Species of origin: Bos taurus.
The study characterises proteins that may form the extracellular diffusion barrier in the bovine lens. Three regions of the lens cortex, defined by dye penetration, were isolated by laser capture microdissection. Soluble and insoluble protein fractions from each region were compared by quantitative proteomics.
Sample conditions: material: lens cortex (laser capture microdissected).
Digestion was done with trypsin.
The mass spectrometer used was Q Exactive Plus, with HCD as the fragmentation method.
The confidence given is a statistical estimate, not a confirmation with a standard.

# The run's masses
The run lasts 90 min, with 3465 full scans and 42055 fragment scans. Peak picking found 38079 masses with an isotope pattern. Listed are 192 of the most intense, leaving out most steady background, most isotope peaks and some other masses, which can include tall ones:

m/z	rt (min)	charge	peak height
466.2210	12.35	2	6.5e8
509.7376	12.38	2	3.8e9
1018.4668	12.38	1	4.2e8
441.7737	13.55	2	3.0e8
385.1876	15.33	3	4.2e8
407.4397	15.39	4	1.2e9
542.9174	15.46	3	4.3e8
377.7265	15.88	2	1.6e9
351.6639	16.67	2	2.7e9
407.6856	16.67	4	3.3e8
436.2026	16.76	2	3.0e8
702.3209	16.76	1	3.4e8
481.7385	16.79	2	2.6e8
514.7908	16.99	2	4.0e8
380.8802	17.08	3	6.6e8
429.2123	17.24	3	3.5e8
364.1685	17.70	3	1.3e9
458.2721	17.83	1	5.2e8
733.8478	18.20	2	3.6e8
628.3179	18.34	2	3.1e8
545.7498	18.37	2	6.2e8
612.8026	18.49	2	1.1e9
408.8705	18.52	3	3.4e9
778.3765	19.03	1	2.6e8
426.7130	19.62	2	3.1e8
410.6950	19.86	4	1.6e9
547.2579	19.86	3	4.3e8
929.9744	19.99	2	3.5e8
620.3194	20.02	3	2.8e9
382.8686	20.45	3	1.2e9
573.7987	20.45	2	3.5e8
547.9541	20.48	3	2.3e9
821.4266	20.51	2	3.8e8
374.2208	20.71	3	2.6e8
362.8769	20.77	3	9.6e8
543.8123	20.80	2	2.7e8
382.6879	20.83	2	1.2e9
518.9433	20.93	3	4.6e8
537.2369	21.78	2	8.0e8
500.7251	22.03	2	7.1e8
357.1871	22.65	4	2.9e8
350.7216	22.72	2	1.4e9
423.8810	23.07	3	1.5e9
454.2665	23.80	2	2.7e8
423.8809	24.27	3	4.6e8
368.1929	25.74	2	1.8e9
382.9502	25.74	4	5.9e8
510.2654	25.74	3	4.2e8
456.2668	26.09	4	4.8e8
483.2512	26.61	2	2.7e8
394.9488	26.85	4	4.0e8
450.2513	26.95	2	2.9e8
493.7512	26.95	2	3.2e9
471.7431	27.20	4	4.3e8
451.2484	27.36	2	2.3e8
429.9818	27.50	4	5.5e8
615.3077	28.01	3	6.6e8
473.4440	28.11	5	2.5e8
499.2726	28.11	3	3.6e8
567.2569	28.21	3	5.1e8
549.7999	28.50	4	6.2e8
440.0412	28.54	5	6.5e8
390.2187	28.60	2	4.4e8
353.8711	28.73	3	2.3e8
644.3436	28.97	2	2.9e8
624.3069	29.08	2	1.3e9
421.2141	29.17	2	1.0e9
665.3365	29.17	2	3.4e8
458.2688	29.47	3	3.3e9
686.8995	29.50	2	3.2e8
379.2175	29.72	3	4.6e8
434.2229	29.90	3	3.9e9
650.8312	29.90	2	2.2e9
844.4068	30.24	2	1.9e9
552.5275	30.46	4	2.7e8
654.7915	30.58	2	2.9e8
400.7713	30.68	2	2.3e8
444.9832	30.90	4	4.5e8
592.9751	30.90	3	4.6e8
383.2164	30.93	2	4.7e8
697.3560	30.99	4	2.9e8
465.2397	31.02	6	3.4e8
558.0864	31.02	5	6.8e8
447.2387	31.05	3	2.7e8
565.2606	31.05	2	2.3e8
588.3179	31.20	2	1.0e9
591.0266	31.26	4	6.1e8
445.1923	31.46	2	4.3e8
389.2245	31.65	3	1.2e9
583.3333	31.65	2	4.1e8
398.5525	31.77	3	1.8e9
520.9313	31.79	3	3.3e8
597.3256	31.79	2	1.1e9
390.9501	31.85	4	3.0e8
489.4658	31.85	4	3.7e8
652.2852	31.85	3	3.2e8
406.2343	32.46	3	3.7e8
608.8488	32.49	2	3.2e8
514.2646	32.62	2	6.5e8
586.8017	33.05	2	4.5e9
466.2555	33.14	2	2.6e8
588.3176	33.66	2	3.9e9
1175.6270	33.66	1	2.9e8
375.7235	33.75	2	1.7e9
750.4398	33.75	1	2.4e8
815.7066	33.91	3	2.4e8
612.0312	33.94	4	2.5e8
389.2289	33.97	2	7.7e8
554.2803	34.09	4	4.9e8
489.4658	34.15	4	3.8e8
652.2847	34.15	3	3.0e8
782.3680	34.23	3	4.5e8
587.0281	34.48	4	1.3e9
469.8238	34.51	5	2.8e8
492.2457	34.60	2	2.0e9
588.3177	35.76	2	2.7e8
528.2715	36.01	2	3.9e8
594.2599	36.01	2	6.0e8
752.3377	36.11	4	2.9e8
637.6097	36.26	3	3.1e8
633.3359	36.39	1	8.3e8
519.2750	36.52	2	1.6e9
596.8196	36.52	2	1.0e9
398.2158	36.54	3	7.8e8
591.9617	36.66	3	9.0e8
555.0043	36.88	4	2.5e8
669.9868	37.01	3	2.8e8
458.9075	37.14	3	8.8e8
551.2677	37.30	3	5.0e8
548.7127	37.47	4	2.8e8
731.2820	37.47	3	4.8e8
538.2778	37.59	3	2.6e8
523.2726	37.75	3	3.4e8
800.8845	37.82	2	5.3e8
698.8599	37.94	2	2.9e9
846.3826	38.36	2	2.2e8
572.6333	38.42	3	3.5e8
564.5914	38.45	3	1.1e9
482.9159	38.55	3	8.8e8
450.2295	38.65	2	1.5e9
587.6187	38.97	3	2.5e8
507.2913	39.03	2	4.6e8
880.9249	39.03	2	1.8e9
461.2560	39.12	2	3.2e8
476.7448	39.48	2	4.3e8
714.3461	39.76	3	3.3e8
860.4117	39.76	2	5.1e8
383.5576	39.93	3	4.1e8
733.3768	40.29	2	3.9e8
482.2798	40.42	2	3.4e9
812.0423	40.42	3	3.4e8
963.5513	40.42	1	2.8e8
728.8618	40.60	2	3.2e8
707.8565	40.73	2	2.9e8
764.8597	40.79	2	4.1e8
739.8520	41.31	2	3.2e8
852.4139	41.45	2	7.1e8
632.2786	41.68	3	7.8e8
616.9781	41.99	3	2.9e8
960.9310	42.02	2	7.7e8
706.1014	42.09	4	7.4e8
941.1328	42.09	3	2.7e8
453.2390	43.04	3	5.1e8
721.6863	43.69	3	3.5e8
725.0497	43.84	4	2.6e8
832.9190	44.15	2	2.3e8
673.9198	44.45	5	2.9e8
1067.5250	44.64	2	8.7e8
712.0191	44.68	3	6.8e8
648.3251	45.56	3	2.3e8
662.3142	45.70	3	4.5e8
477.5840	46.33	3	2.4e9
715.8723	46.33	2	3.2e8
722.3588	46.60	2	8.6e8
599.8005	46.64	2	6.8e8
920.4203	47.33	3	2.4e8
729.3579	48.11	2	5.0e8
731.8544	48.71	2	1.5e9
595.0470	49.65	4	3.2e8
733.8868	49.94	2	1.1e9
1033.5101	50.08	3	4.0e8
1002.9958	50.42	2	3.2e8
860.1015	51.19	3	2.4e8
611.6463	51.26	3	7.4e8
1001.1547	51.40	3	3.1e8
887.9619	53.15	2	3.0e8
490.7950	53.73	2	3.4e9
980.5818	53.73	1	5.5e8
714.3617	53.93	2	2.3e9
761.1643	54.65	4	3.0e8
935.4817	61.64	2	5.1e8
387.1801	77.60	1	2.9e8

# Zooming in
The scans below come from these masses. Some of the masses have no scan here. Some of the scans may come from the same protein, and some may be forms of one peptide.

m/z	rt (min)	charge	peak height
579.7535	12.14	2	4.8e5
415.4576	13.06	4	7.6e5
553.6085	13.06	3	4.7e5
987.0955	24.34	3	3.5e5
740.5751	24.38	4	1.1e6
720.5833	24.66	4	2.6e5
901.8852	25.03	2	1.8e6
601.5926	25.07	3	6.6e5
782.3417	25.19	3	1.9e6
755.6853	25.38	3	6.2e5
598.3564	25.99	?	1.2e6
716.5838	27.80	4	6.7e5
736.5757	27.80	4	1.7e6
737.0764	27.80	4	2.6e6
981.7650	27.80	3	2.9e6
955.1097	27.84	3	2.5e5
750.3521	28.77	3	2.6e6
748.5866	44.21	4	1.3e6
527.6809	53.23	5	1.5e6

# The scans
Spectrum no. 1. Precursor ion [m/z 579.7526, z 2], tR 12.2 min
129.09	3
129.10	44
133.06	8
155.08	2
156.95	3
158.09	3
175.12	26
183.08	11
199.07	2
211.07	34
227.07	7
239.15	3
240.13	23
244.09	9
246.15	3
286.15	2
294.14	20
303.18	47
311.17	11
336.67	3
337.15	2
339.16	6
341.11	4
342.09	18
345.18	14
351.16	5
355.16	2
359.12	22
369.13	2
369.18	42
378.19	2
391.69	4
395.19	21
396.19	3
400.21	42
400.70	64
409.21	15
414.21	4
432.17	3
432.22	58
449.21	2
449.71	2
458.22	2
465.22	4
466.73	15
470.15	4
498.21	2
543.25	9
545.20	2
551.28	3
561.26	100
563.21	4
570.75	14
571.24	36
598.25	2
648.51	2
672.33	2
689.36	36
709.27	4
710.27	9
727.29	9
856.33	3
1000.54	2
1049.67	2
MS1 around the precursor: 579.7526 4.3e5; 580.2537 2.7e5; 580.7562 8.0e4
Rank 1: (-17.03)-QDDQKEEGAR
Posterior probability: 99%
From: Filensin (BFSP1, Q06002)
Annotation:
175.12,y1
246.15,y2
303.18,y3
432.22,y4
561.26,y5
689.36,y6
345.18,y6(2+)
409.21,y7(2+)
466.73,y8(2+)
227.07,b2
342.09,b3
470.15,b4
598.25,b5
727.29,b6
856.33,b7
158.09,y1-NH3
286.15,y3-NH3
414.21,y4-H2O
543.25,y5-H2O
672.33,y6-NH3
336.67,y6-NH3(2+)
400.21,y7-H2O(2+)
400.70,y7-NH3(2+)
458.22,y8-NH3(2+)
709.27,b6-H2O
710.27,b6-NH3
199.07,a2
570.75,precursor-H2O(2+)
571.24,precursor-NH3(2+)
244.09,internal DQ
359.12,internal DDQ

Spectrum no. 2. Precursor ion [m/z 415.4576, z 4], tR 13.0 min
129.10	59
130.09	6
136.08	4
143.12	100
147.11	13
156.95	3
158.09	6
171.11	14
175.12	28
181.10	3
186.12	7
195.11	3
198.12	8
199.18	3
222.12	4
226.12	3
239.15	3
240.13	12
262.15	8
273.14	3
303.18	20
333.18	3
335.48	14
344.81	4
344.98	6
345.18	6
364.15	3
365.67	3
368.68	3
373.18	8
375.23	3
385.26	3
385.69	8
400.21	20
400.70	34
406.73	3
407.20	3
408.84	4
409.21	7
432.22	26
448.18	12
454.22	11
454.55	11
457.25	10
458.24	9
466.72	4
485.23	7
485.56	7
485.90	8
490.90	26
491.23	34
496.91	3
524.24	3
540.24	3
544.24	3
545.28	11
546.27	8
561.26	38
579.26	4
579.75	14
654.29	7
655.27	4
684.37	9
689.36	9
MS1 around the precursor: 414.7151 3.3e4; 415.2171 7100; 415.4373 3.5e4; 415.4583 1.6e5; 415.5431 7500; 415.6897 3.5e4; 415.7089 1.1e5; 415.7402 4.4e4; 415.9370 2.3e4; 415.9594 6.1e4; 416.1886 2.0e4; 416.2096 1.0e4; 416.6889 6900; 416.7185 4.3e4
Compared with scan 1, the neutral mass is about 500.31 Da heavier. The peaks in common include that scan's y1, y3, y4, y5, y6, y6(2+), y7(2+) and y8(2+).
Rank 1: GLQGKQDDQKEEGAR
Posterior probability: 99%
From: Filensin (BFSP1, Q06002)
Annotation:
175.12,y1
303.18,y3
432.22,y4
561.26,y5
689.36,y6
345.18,y6(2+)
409.21,y7(2+)
466.72,y8(2+)
524.24,y9(2+)
454.22,y12(3+)
496.91,y13(3+)
171.11,b2
158.09,y1-NH3
544.24,y5-NH3
400.21,y7-H2O(2+)
400.70,y7-NH3(2+)
579.26,y10-H2O(2+)
579.75,y10-NH3(2+)
143.12,a2
186.12,internal GK
454.55,y12(3+) isotope

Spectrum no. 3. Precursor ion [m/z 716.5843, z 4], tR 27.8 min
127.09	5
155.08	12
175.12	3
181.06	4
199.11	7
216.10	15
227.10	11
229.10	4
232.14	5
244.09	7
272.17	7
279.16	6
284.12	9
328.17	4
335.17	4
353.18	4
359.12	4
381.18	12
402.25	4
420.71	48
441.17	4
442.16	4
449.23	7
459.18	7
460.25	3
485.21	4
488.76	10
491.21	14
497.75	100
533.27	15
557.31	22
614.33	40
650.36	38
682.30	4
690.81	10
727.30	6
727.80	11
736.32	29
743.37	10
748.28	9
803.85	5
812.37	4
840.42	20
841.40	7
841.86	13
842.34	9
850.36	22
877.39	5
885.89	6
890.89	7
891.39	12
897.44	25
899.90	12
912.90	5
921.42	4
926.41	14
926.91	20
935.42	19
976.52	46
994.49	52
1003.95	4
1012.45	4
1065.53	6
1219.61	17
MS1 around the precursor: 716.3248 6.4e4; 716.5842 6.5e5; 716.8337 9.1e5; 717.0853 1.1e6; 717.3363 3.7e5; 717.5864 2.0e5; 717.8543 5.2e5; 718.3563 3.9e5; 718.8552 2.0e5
Rank 1: QDDQKEEGARGPC(+57.02)PMVAPGPEGPSTPR
Posterior probability: 99%
From: Filensin (BFSP1, Q06002)
Annotation:
175.12,y1
272.17,y2
460.25,y4
557.31,y5
279.16,y5(2+)
614.33,y6
743.37,y7
840.42,y8
420.71,y8(2+)
897.44,y9
449.23,y9(2+)
994.49,y10
497.75,y10(2+)
1065.53,y11
533.27,y11(2+)
244.09,b2
359.12,b3
736.32,b13(2+)
491.21,b13(3+)
850.36,b15(2+)
899.90,b16(2+)
935.42,b17(2+)
1012.45,b19(2+)
727.30,b13-H2O(2+)
727.80,b13-NH3(2+)
841.86,b15-NH3(2+)
890.89,b16-H2O(2+)
891.39,b16-NH3(2+)
926.41,b17-H2O(2+)
926.91,b17-NH3(2+)
1003.95,b19-NH3(2+)
216.10,a2
127.09,internal GP-CO
155.08,internal GP
199.11,internal TP
227.10,internal PE
229.10,internal PM
284.12,internal GPE
328.17,internal PMV
381.18,internal PGPE

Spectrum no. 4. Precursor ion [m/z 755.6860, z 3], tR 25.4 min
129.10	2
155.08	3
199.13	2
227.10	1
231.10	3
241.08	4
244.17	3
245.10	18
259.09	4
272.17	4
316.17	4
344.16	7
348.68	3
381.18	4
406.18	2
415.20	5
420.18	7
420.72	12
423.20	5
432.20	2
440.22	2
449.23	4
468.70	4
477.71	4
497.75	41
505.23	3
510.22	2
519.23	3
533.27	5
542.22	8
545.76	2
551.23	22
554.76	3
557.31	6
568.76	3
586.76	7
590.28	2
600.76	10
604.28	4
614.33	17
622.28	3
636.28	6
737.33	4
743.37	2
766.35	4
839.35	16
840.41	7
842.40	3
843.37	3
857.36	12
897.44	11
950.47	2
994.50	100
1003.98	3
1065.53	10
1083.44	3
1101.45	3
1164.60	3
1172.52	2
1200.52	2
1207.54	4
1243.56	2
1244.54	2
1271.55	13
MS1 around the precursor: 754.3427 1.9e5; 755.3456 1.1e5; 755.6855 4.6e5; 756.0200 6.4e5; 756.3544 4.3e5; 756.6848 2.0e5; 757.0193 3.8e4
Relative to scan 3, this peptide measures about 598.27 Da lighter. Shared peaks include that scan's y7, y8(2+), y9, y9(2+), y10, y10(2+), y11 and y11(2+). Shifted by that mass, divided by the ion's charge: that scan's b15(2+) to 551.23 (b10(2+) here), b16(2+) to 600.76 (b11(2+) here), b17(2+) to 636.28 (b12(2+) here).
Rank 1: EEGARGPC(+57.02)PM(+15.99)VAPGPEGPSTPR
Posterior probability: 99%
From: Filensin (BFSP1, Q06002)
Annotation:
272.17,y2
557.31,y5
614.33,y6
743.37,y7
420.72,y8(2+)
897.44,y9
449.23,y9(2+)
994.50,y10
497.75,y10(2+)
1065.53,y11
533.27,y11(2+)
1164.60,y12
1003.98,y20(2+)
259.09,b2
857.36,b8
477.71,b9(2+)
1101.45,b10
551.23,b10(2+)
1200.52,b11
600.76,b11(2+)
1271.55,b12
636.28,b12(2+)
440.22,y9-H2O(2+)
241.08,b2-H2O
839.35,b8-H2O
420.18,b8-H2O(2+)
468.70,b9-H2O(2+)
1083.44,b10-H2O
542.22,b10-H2O(2+)
231.10,a2
1172.52,a11
1243.56,a12
155.08,internal GP
227.10,internal PE
245.10,internal PM(+15.99)
344.16,internal PM(+15.99)V
381.18,internal PGPE
415.20,internal PM(+15.99)VA

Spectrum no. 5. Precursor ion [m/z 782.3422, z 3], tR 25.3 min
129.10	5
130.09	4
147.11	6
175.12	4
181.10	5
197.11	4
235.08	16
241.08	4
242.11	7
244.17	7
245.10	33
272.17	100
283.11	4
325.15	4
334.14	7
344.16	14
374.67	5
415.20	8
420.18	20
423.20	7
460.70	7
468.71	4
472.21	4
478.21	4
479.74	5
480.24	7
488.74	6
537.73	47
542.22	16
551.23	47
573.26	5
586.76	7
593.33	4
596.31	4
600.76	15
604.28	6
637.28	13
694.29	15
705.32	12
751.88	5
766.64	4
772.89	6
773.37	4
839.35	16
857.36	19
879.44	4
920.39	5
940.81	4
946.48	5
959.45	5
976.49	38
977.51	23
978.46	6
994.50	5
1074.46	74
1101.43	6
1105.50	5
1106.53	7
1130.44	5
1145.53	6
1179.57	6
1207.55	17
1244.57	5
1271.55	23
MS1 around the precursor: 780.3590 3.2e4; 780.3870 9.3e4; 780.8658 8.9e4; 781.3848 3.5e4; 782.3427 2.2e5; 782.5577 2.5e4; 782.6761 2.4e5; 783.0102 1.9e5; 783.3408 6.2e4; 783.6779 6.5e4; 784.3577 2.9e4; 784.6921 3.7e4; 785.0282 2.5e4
Compared with scan 4, this peptide measures about 79.97 Da heavier. The peaks in common include scan 4's b8, b10(2+), b11(2+), b12 and y2. Shifted by that mass, divided by the ion's charge: scan 4's y6 to 694.29, y8(2+) to 460.70, y10 to 1074.46, y10(2+) to 537.73, y11(2+) to 573.26.
Rank 1: EEGARGPC(+57.02)PM(+15.99)VAPGPEGPST(+79.97)PR
Posterior probability: 80%
Runners-up: EEGARGPC(+57.02)PM(+15.99)VAPGPEGPS(+79.97)TPR, 10%
These differ only in where the modification sits.
From: Filensin (BFSP1, Q06002)
Annotation for the leading candidate:
175.12,y1
272.17,y2
694.29,y6
920.39,y8
460.70,y8(2+)
1074.46,y10
537.73,y10(2+)
573.26,y11(2+)
1244.57,y12
857.36,b8
551.23,b10(2+)
600.76,b11(2+)
1271.55,b12
596.31,y6-H3PO4
879.44,y9-H3PO4
976.49,y10-H3PO4
488.74,y10-H3PO4(2+)
241.08,b2-H2O
839.35,b8-H2O
420.18,b8-H2O(2+)
468.71,b9-H2O(2+)
542.22,b10-H2O(2+)
1207.55,b12-CH4SO
242.11,internal GPS
245.10,internal PM(+15.99)
344.16,internal PM(+15.99)V
415.20,internal PM(+15.99)VA

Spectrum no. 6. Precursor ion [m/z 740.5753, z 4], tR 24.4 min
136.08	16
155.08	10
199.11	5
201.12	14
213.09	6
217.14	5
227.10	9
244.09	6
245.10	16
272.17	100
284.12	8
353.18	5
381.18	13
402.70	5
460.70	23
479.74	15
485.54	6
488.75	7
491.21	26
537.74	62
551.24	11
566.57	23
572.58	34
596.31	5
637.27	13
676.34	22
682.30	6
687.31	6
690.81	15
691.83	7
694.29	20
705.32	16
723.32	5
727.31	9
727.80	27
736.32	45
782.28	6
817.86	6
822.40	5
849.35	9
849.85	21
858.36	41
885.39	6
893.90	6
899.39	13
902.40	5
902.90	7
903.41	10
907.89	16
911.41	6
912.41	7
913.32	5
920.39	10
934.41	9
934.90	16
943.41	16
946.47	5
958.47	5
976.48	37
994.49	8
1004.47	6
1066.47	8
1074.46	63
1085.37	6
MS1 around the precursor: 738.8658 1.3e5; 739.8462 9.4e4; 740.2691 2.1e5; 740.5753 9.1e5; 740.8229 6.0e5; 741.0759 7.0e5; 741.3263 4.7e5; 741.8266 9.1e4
Relative to scan 3, the neutral mass is about 95.96 Da heavier. The peaks in common include scan 3's b2, b13(2+), b13(3+) and y2.
Rank 1: QDDQKEEGARGPC(+57.02)PM(+15.99)VAPGPEGPST(+79.97)PR
Posterior probability: 80%
Runners-up: QDDQKEEGARGPC(+57.02)PM(+15.99)VAPGPEGPS(+79.97)TPR, 10%
These differ only in where the modification sits.
From: Filensin (BFSP1, Q06002)
Annotation for the leading candidate:
272.17,y2
637.27,y5
694.29,y6
920.39,y8
460.70,y8(2+)
1074.46,y10
537.74,y10(2+)
244.09,b2
736.32,b13(2+)
491.21,b13(3+)
858.36,b15(2+)
572.58,b15(3+)
907.89,b16(2+)
943.41,b17(2+)
596.31,y6-H3PO4
976.48,y10-H3PO4
488.75,y10-H3PO4(2+)
727.31,b13-H2O(2+)
727.80,b13-NH3(2+)
849.35,b15-H2O(2+)
849.85,b15-NH3(2+)
899.39,b16-NH3(2+)
934.41,b17-H2O(2+)
934.90,b17-NH3(2+)
155.08,internal GP
199.11,internal PE-CO
227.10,internal PE
245.10,internal PM(+15.99)
284.12,internal GPE
381.18,internal PGPE

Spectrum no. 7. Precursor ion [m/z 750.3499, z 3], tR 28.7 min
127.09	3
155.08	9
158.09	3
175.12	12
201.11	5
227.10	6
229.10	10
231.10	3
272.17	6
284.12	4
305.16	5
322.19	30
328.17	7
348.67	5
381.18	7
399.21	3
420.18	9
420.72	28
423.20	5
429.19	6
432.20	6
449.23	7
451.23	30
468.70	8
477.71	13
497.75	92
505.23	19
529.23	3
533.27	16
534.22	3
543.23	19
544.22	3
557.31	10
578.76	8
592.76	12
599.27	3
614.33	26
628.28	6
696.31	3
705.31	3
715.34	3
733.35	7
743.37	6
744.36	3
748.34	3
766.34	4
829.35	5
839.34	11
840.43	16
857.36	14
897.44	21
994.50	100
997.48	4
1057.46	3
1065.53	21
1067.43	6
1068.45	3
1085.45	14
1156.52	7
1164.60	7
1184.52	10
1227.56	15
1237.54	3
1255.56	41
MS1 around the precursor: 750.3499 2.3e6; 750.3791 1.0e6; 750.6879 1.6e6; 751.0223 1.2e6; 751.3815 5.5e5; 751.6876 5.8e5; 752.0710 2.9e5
Against scan 4, the neutral mass is about 16.01 Da lighter. Recurring here: that scan's y8(2+), y9, y9(2+), y10, y10(2+), y11, y11(2+) and y12. Shifted by that mass, divided by the ion's charge: that scan's b10 to 1085.45, b10(2+) to 543.23, b11 to 1184.52, b11(2+) to 592.76, b12 to 1255.56.
Rank 1: EEGARGPC(+57.02)PMVAPGPEGPSTPR
Posterior probability: 90%
From: Filensin (BFSP1, Q06002)
Annotation:
175.12,y1
272.17,y2
557.31,y5
614.33,y6
743.37,y7
420.72,y8(2+)
897.44,y9
449.23,y9(2+)
994.50,y10
497.75,y10(2+)
1065.53,y11
533.27,y11(2+)
1164.60,y12
857.36,b8
477.71,b9(2+)
1085.45,b10
543.23,b10(2+)
1184.52,b11
592.76,b11(2+)
1255.56,b12
628.28,b12(2+)
158.09,y1-NH3
839.34,b8-H2O
420.18,b8-H2O(2+)
468.70,b9-H2O(2+)
1237.54,b12-H2O
696.31,b14-H2O(2+)
231.10,a2
1057.46,a10
1156.52,a11
1227.56,a12
127.09,internal GP-CO
155.08,internal GP
201.11,internal PM-CO
227.10,internal PE
229.10,internal PM
284.12,internal GPE
328.17,internal PMV
381.18,internal PGPE
399.21,internal PMVA

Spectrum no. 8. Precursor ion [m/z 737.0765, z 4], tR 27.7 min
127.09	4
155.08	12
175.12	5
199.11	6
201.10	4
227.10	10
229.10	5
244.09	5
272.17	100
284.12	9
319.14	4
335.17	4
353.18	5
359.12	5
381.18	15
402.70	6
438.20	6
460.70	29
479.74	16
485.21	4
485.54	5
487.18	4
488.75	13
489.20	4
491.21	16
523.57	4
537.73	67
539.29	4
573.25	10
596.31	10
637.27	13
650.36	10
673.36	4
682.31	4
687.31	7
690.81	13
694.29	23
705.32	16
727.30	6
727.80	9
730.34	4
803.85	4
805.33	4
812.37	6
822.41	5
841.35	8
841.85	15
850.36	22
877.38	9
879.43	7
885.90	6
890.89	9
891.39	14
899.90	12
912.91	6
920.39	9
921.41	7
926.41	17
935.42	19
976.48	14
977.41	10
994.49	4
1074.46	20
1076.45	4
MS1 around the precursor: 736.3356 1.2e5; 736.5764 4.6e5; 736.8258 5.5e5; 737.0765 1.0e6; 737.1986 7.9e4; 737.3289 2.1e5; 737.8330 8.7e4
Rank 1: QDDQKEEGARGPC(+57.02)PMVAPGPEGPST(+79.97)PR as its M+2 isotope
Posterior probability: 90%
Runners-up: QDDQKEEGARGPC(+57.02)PMVAPGPEGPS(+79.97)TPR as its M+2 isotope, 10%
These differ only in where the modification sits.
From: Filensin (BFSP1, Q06002)
Annotation for the leading candidate:
175.12,y1
272.17,y2
637.27,y5
319.14,y5(2+)
694.29,y6
920.39,y8
460.70,y8(2+)
977.41,y9
1074.46,y10
537.73,y10(2+)
573.25,y11(2+)
244.09,b2
359.12,b3
487.18,b4
491.21,b13(3+)
523.57,b14(3+)
850.36,b15(2+)
899.90,b16(2+)
935.42,b17(2+)
539.29,y5-H3PO4
596.31,y6-H3PO4
805.33,y7-H2O
822.41,y8-H3PO4
879.43,y9-H3PO4
976.48,y10-H3PO4
488.75,y10-H3PO4(2+)
727.80,b13-NH3(2+)
841.35,b15-H2O(2+)
841.85,b15-NH3(2+)
890.89,b16-H2O(2+)
926.41,b17-H2O(2+)
127.09,internal GP-CO
155.08,internal GP
199.11,internal PE-CO
201.10,internal PM-CO
227.10,internal PE
229.10,internal PM
284.12,internal GPE
381.18,internal PGPE
438.20,internal PGPEG
891.39,b16-H2O(2+) isotope

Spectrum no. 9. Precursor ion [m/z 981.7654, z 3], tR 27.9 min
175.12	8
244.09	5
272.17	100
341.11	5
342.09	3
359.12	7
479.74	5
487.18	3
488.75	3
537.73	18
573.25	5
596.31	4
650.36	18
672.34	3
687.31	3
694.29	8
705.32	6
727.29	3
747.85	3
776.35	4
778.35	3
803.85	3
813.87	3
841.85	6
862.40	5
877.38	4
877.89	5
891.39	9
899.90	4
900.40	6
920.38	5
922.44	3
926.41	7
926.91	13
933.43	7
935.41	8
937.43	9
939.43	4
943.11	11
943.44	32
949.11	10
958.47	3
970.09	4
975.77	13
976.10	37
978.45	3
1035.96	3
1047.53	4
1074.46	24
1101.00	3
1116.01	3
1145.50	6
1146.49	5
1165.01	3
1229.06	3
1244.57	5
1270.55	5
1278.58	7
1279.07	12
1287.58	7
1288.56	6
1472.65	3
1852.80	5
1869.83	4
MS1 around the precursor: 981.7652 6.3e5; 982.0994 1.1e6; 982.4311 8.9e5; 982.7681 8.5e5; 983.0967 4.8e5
Relative to scan 3, this peptide measures about 79.97 Da heavier. The peaks in common include that scan's b2, b3, b16(2+), b17(2+), y1 and y2. Shifted by that mass, divided by the ion's charge: scan 3's y6 to 694.29, y8 to 920.38, y10 to 1074.46, y10(2+) to 537.73, y11 to 1145.50.
Rank 1: QDDQKEEGARGPC(+57.02)PMVAPGPEGPST(+79.97)PR
Posterior probability: 90%
Runners-up: QDDQKEEGARGPC(+57.02)PMVAPGPEGPS(+79.97)TPR, 10%
These differ only in where the modification sits.
From: Filensin (BFSP1, Q06002)
Annotation for the leading candidate:
175.12,y1
272.17,y2
694.29,y6
920.38,y8
1074.46,y10
537.73,y10(2+)
1145.50,y11
573.25,y11(2+)
1244.57,y12
1472.65,y14
1035.96,y20(2+)
1165.01,y22(2+)
1229.06,y23(2+)
862.40,y24(3+)
244.09,b2
359.12,b3
487.18,b4
899.90,b16(2+)
1869.83,b17
935.41,b17(2+)
596.31,y6-H3PO4
488.75,y10-H3PO4(2+)
1047.53,y11-H3PO4
958.47,y19-H3PO4(2+)
1116.01,y22-H3PO4(2+)
341.11,b3-H2O
342.09,b3-NH3
727.29,b6-NH3
841.85,b15-NH3(2+)
891.39,b16-NH3(2+)
1852.80,b17-NH3
926.41,b17-H2O(2+)
926.91,b17-NH3(2+)
1287.58,b25-H3PO4(2+)
949.11,precursor-H3PO4(3+)
975.77,precursor-H2O(3+)
976.10,precursor-NH3(3+)
900.40,b16(2+) isotope

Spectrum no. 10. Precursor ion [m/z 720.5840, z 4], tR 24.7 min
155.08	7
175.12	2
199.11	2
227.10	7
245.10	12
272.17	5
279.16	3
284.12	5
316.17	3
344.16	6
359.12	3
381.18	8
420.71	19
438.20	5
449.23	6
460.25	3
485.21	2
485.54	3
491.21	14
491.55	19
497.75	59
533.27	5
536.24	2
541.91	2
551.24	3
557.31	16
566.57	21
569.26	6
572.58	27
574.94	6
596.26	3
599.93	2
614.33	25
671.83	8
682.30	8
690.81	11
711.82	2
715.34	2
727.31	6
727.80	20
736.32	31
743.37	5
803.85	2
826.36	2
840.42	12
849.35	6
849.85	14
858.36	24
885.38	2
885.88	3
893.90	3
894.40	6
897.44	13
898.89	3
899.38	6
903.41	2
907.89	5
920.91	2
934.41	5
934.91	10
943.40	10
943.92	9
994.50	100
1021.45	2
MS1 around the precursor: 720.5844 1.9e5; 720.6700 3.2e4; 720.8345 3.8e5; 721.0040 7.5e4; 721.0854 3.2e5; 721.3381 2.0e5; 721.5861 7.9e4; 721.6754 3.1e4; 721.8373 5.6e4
Compared with scan 3, this peptide measures about 16.00 Da heavier. Recurring here: scan 3's y7, y8, y8(2+), y9, y9(2+), y10, y10(2+) and y11(2+). Shifted by that mass, divided by the ion's charge: scan 3's b15(2+) to 858.36, b16(2+) to 907.89.
Rank 1: QDDQKEEGARGPC(+57.02)PM(+15.99)VAPGPEGPSTPR
Posterior probability: 99%
From: Filensin (BFSP1, Q06002)
Annotation:
175.12,y1
272.17,y2
460.25,y4
557.31,y5
279.16,y5(2+)
614.33,y6
743.37,y7
840.42,y8
420.71,y8(2+)
897.44,y9
449.23,y9(2+)
994.50,y10
497.75,y10(2+)
533.27,y11(2+)
359.12,b3
736.32,b13(2+)
491.21,b13(3+)
858.36,b15(2+)
572.58,b15(3+)
907.89,b16(2+)
727.31,b13-H2O(2+)
727.80,b13-NH3(2+)
849.35,b15-H2O(2+)
849.85,b15-NH3(2+)
898.89,b16-H2O(2+)
899.38,b16-NH3(2+)
934.41,b17-H2O(2+)
934.91,b17-NH3(2+)
155.08,internal GP
199.11,internal TP
227.10,internal PE
245.10,internal PM(+15.99)
284.12,internal GPE
344.16,internal PM(+15.99)V
381.18,internal PGPE
438.20,internal PGPEG
491.55,b13(3+) isotope

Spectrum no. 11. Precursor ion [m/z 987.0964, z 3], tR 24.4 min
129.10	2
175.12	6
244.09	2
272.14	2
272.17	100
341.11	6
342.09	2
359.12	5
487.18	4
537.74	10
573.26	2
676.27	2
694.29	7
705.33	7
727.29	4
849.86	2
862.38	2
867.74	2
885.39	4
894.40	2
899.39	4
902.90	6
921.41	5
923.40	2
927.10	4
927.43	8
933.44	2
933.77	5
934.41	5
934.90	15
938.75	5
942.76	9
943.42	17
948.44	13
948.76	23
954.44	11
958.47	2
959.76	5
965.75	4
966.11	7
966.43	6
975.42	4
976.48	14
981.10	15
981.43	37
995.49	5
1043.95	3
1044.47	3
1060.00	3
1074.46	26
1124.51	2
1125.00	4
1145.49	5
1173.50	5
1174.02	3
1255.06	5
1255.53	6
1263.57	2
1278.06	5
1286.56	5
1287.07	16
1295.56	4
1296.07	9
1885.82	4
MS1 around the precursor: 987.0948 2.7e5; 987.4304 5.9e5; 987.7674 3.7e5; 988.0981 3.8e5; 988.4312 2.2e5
Relative to scan 9, the neutral mass is about 15.99 Da heavier. Shared peaks include scan 9's b4, y1, y2, y6, y10, y10(2+), y11 and y11(2+). Moved by the same mass, divided by the ion's charge: scan 9's b17 to 1885.82, b17(2+) to 943.42.
Rank 1: QDDQKEEGARGPC(+57.02)PM(+15.99)VAPGPEGPST(+79.97)PR
Posterior probability: 80%
Runners-up: QDDQKEEGARGPC(+57.02)PM(+15.99)VAPGPEGPS(+79.97)TPR, 5%
These differ only in where the modification sits.
From: Filensin (BFSP1, Q06002)
Annotation for the leading candidate:
175.12,y1
272.17,y2
694.29,y6
1074.46,y10
537.74,y10(2+)
1145.49,y11
573.26,y11(2+)
244.09,b2
359.12,b3
487.18,b4
1885.82,b17
943.42,b17(2+)
676.27,y6-H2O
976.48,y10-H3PO4
341.11,b3-H2O
342.09,b3-NH3
727.29,b6-NH3
899.39,b16-NH3(2+)
934.41,b17-H2O(2+)
934.90,b17-NH3(2+)
1295.56,b25-H3PO4(2+)
954.44,precursor-H3PO4(3+)
965.75,precursor-CH4SO(3+)
981.10,precursor-H2O(3+)
981.43,precursor-NH3(3+)
1296.07,b25-H3PO4(2+) isotope

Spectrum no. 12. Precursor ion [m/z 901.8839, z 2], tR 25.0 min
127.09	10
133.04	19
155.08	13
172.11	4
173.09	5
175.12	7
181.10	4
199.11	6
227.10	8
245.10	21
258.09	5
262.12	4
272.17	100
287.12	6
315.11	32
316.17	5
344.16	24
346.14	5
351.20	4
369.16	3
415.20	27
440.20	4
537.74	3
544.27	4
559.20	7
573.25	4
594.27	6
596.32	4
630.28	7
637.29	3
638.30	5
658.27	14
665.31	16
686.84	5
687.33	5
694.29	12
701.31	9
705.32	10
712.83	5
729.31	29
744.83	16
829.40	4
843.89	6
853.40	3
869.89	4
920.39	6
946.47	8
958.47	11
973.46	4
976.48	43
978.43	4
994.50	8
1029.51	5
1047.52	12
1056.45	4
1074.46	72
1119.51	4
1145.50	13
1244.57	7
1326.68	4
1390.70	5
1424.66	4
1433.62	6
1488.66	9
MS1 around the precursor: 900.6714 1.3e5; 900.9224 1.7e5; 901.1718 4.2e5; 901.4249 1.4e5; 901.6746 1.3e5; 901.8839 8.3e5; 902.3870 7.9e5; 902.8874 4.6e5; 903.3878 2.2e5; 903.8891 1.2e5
Compared with scan 9, this peptide measures about 1140.52 Da lighter. Recurring here: scan 9's y2, y6, y8, y10, y10(2+), y11, y11(2+) and y12. Shifted by that mass: scan 9's b17 to 729.31 (b7 here).
Rank 1: GPC(+57.02)PM(+15.99)VAPGPEGPST(+79.97)PR
Posterior probability: 85%
Runners-up: GPC(+57.02)PM(+15.99)VAPGPEGPS(+79.97)TPR, 10%
These differ only in where the modification sits.
From: Filensin (BFSP1, Q06002)
Annotation for the leading candidate:
175.12,y1
272.17,y2
694.29,y6
920.39,y8
1074.46,y10
537.74,y10(2+)
1145.50,y11
573.25,y11(2+)
1244.57,y12
1488.66,y14
744.83,y14(2+)
155.08,b2
315.11,b3
559.20,b5
658.27,b6
729.31,b7
976.48,y10-H3PO4
1056.45,y10-H2O
1047.52,y11-H3PO4
1424.66,y14-CH4SO
712.83,y14-CH4SO(2+)
594.27,b6-CH4SO
665.31,b7-CH4SO
1433.62,b15-H3PO4
127.09,a2
287.12,a3
630.28,a6
701.31,a7
869.89,precursor-CH4SO(2+)
199.11,internal PE-CO
227.10,internal PE
245.10,internal PM(+15.99)
258.09,internal PC(+57.02)
344.16,internal PM(+15.99)V
415.20,internal PM(+15.99)VA
133.04,Imm-C(cam)

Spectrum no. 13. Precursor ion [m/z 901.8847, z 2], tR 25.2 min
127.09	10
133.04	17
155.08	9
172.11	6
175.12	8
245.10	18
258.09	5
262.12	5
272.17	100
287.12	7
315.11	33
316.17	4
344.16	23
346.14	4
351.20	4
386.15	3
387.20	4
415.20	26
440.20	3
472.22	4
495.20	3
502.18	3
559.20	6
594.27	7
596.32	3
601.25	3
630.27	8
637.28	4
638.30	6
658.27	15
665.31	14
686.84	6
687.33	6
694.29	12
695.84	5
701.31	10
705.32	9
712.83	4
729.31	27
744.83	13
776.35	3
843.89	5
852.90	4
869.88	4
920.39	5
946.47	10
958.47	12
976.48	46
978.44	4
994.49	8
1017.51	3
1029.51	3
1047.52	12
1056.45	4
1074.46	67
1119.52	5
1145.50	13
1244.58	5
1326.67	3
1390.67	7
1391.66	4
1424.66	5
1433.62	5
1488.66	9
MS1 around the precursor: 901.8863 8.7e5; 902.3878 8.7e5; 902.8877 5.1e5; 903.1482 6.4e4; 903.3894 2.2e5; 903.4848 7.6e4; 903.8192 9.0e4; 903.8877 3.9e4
The same precursor as scan 12 and at about the same time. Recurring here: scan 12's y1, y2, y6, y8, y10, y11, y14 and y14(2+).
Rank 1: GPC(+57.02)PM(+15.99)VAPGPEGPST(+79.97)PR
Posterior probability: 85%
Runners-up: GPC(+57.02)PM(+15.99)VAPGPEGPS(+79.97)TPR, 10%
These differ only in where the modification sits.
From: Filensin (BFSP1, Q06002)
Annotation for the leading candidate:
175.12,y1
272.17,y2
694.29,y6
920.39,y8
1074.46,y10
1145.50,y11
1488.66,y14
744.83,y14(2+)
155.08,b2
315.11,b3
559.20,b5
658.27,b6
729.31,b7
596.32,y6-H3PO4
976.48,y10-H3PO4
1056.45,y10-H2O
1047.52,y11-H3PO4
1390.67,y14-H3PO4
1424.66,y14-CH4SO
695.84,y14-H3PO4(2+)
712.83,y14-CH4SO(2+)
495.20,b5-CH4SO
594.27,b6-CH4SO
665.31,b7-CH4SO
1433.62,b15-H3PO4
127.09,a2
287.12,a3
630.27,a6
701.31,a7
852.90,precursor-H3PO4(2+)
869.88,precursor-CH4SO(2+)
245.10,internal PM(+15.99)
258.09,internal PC(+57.02)
344.16,internal PM(+15.99)V
415.20,internal PM(+15.99)VA
502.18,internal PC(+57.02)PM(+15.99)
601.25,internal PC(+57.02)PM(+15.99)V
133.04,Imm-C(cam)

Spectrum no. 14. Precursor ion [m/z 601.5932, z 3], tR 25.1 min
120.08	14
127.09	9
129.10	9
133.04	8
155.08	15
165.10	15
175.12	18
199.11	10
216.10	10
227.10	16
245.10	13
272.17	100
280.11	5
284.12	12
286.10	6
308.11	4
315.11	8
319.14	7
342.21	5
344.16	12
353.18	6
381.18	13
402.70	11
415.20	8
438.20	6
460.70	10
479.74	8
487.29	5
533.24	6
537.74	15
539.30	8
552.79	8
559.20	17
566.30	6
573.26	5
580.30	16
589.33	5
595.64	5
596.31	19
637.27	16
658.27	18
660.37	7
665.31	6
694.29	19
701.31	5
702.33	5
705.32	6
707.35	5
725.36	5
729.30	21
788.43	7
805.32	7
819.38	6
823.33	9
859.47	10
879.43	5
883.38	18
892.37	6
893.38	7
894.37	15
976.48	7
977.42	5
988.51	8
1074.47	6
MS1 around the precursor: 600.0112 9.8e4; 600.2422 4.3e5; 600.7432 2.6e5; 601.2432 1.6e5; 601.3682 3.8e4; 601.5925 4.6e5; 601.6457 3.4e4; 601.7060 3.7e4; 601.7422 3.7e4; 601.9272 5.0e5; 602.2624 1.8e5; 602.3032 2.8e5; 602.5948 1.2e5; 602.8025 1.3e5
Same neutral mass as scan 13, in a different charge state and at about the same time. Shared peaks include that scan's b3, b5, b6, b7, y1, y2, y6 and y10.
Rank 1: GPC(+57.02)PM(+15.99)VAPGPEGPST(+79.97)PR
Posterior probability: 90%
Runners-up: GPC(+57.02)PM(+15.99)VAPGPEGPS(+79.97)TPR, 10%
These differ only in where the modification sits.
From: Filensin (BFSP1, Q06002)
Annotation for the leading candidate:
175.12,y1
272.17,y2
637.27,y5
319.14,y5(2+)
694.29,y6
823.33,y7
460.70,y8(2+)
1074.47,y10
537.74,y10(2+)
573.26,y11(2+)
155.08,b2
315.11,b3
559.20,b5
658.27,b6
729.30,b7
883.38,b9
539.30,y5-H3PO4
596.31,y6-H3PO4
725.36,y7-H3PO4
805.32,y7-H2O
879.43,y9-H3PO4
976.48,y10-H3PO4
665.31,b7-CH4SO
819.38,b9-CH4SO
127.09,a2
701.31,a7
199.11,internal PE-CO
227.10,internal PE
245.10,internal PM(+15.99)
284.12,internal GPE
344.16,internal PM(+15.99)V
381.18,internal PGPE
415.20,internal PM(+15.99)VA
438.20,internal PGPEG
133.04,Imm-C(cam)

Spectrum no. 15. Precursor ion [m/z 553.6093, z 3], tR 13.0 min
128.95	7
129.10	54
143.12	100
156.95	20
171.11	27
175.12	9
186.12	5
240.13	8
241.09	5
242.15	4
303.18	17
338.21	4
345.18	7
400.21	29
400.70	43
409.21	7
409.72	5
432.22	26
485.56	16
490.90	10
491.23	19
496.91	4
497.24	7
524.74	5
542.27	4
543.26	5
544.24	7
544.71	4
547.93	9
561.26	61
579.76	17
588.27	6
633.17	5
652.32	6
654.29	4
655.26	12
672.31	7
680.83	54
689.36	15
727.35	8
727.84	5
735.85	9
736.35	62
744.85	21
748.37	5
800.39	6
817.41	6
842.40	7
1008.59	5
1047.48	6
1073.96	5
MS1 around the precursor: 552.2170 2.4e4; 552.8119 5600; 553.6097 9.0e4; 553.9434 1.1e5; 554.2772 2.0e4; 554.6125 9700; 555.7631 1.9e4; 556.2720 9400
Same neutral mass as scan 2, in a different charge state and at about the same time. Recurring here: scan 2's y1, y3, y4, y5, y6, y6(2+), y7(2+) and y13(3+).
Rank 1: GLQGKQDDQKEEGAR
Posterior probability: 99%
From: Filensin (BFSP1, Q06002)
Annotation:
175.12,y1
303.18,y3
432.22,y4
561.26,y5
689.36,y6
345.18,y6(2+)
817.41,y7
409.21,y7(2+)
1047.48,y9
588.27,y10(2+)
652.32,y11(2+)
680.83,y12(2+)
744.85,y13(2+)
496.91,y13(3+)
171.11,b2
842.40,b8
543.26,y5-H2O
544.24,y5-NH3
800.39,y7-NH3
400.21,y7-H2O(2+)
400.70,y7-NH3(2+)
579.76,y10-NH3(2+)
672.31,y12-NH3(2+)
735.85,y13-H2O(2+)
736.35,y13-NH3(2+)
143.12,a2
547.93,precursor-NH3(3+)
186.12,internal GK
242.15,internal LQ
497.24,y13(3+) isotope

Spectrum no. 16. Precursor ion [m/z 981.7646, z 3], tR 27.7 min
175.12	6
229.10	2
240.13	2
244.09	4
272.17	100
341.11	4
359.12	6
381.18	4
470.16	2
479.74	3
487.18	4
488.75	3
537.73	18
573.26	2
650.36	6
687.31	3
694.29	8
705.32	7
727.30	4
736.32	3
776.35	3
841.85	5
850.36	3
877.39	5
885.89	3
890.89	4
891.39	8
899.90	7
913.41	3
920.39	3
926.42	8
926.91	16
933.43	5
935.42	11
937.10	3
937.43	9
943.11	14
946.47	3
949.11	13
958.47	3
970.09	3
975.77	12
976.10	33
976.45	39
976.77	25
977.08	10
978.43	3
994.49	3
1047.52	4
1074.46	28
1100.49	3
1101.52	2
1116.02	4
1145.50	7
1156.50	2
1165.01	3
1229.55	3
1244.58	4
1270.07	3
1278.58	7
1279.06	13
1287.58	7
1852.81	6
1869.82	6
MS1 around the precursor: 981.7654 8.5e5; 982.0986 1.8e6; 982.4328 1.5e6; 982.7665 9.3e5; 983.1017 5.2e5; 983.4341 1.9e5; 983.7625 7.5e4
The same precursor as scan 9 and at about the same time. The peaks in common include that scan's y6, y8, y10, y10(2+), y11, y11(2+), y12 and y22(2+).
Rank 1: QDDQKEEGARGPC(+57.02)PMVAPGPEGPST(+79.97)PR
Posterior probability: 90%
Runners-up: QDDQKEEGARGPC(+57.02)PMVAPGPEGPS(+79.97)TPR, 10%
These differ only in where the modification sits.
From: Filensin (BFSP1, Q06002)
Annotation for the leading candidate:
175.12,y1
272.17,y2
694.29,y6
920.39,y8
1074.46,y10
537.73,y10(2+)
1145.50,y11
573.26,y11(2+)
1244.58,y12
1100.49,y21(2+)
1165.01,y22(2+)
244.09,b2
359.12,b3
487.18,b4
736.32,b13(2+)
850.36,b15(2+)
899.90,b16(2+)
1869.82,b17
935.42,b17(2+)
488.75,y10-H3PO4(2+)
1047.52,y11-H3PO4
958.47,y19-H3PO4(2+)
1116.02,y22-H3PO4(2+)
1156.50,y22-NH3(2+)
341.11,b3-H2O
470.16,b4-NH3
841.85,b15-NH3(2+)
890.89,b16-H2O(2+)
891.39,b16-NH3(2+)
1852.81,b17-NH3
926.42,b17-H2O(2+)
926.91,b17-NH3(2+)
1287.58,b25-H3PO4(2+)
949.11,precursor-H3PO4(3+)
975.77,precursor-H2O(3+)
976.10,precursor-NH3(3+)
229.10,internal PM
381.18,internal PGPE

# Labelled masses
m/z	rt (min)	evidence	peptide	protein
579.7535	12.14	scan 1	(-17.03)-QDDQKEEGAR	BFSP1
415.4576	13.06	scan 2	GLQGKQDDQKEEGAR	BFSP1
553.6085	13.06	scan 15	GLQGKQDDQKEEGAR	BFSP1
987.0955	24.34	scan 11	QDDQKEEGARGPC(+57.02)PM(+15.99)VAPGPEGPST(+79.97)PR (site uncertain)	BFSP1
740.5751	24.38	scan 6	QDDQKEEGARGPC(+57.02)PM(+15.99)VAPGPEGPST(+79.97)PR (site uncertain)	BFSP1
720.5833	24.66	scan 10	QDDQKEEGARGPC(+57.02)PM(+15.99)VAPGPEGPSTPR	BFSP1
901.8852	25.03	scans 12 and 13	GPC(+57.02)PM(+15.99)VAPGPEGPST(+79.97)PR (site uncertain)	BFSP1
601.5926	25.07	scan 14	GPC(+57.02)PM(+15.99)VAPGPEGPST(+79.97)PR (site uncertain)	BFSP1
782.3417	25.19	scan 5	EEGARGPC(+57.02)PM(+15.99)VAPGPEGPST(+79.97)PR (site uncertain)	BFSP1
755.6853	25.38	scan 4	EEGARGPC(+57.02)PM(+15.99)VAPGPEGPSTPR	BFSP1
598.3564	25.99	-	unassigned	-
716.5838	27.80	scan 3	QDDQKEEGARGPC(+57.02)PMVAPGPEGPSTPR	BFSP1
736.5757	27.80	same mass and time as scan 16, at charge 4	QDDQKEEGARGPC(+57.02)PMVAPGPEGPST(+79.97)PR (site uncertain)	BFSP1
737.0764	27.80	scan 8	QDDQKEEGARGPC(+57.02)PMVAPGPEGPST(+79.97)PR as its M+2 isotope (site uncertain)	BFSP1
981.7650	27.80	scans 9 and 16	QDDQKEEGARGPC(+57.02)PMVAPGPEGPST(+79.97)PR (site uncertain)	BFSP1
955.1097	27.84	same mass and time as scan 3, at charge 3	QDDQKEEGARGPC(+57.02)PMVAPGPEGPSTPR	BFSP1
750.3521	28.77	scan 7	EEGARGPC(+57.02)PMVAPGPEGPSTPR	BFSP1
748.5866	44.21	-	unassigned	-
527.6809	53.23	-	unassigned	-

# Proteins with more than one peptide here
- Scans 1, 2, 3, 4, 5, 6, 7, 8, 9, 10, 11, 12, 13, 14, 15 and 16: 5 peptides of Filensin (BFSP1, Q06002). These scans cover residues 645-676 of its 757 residues.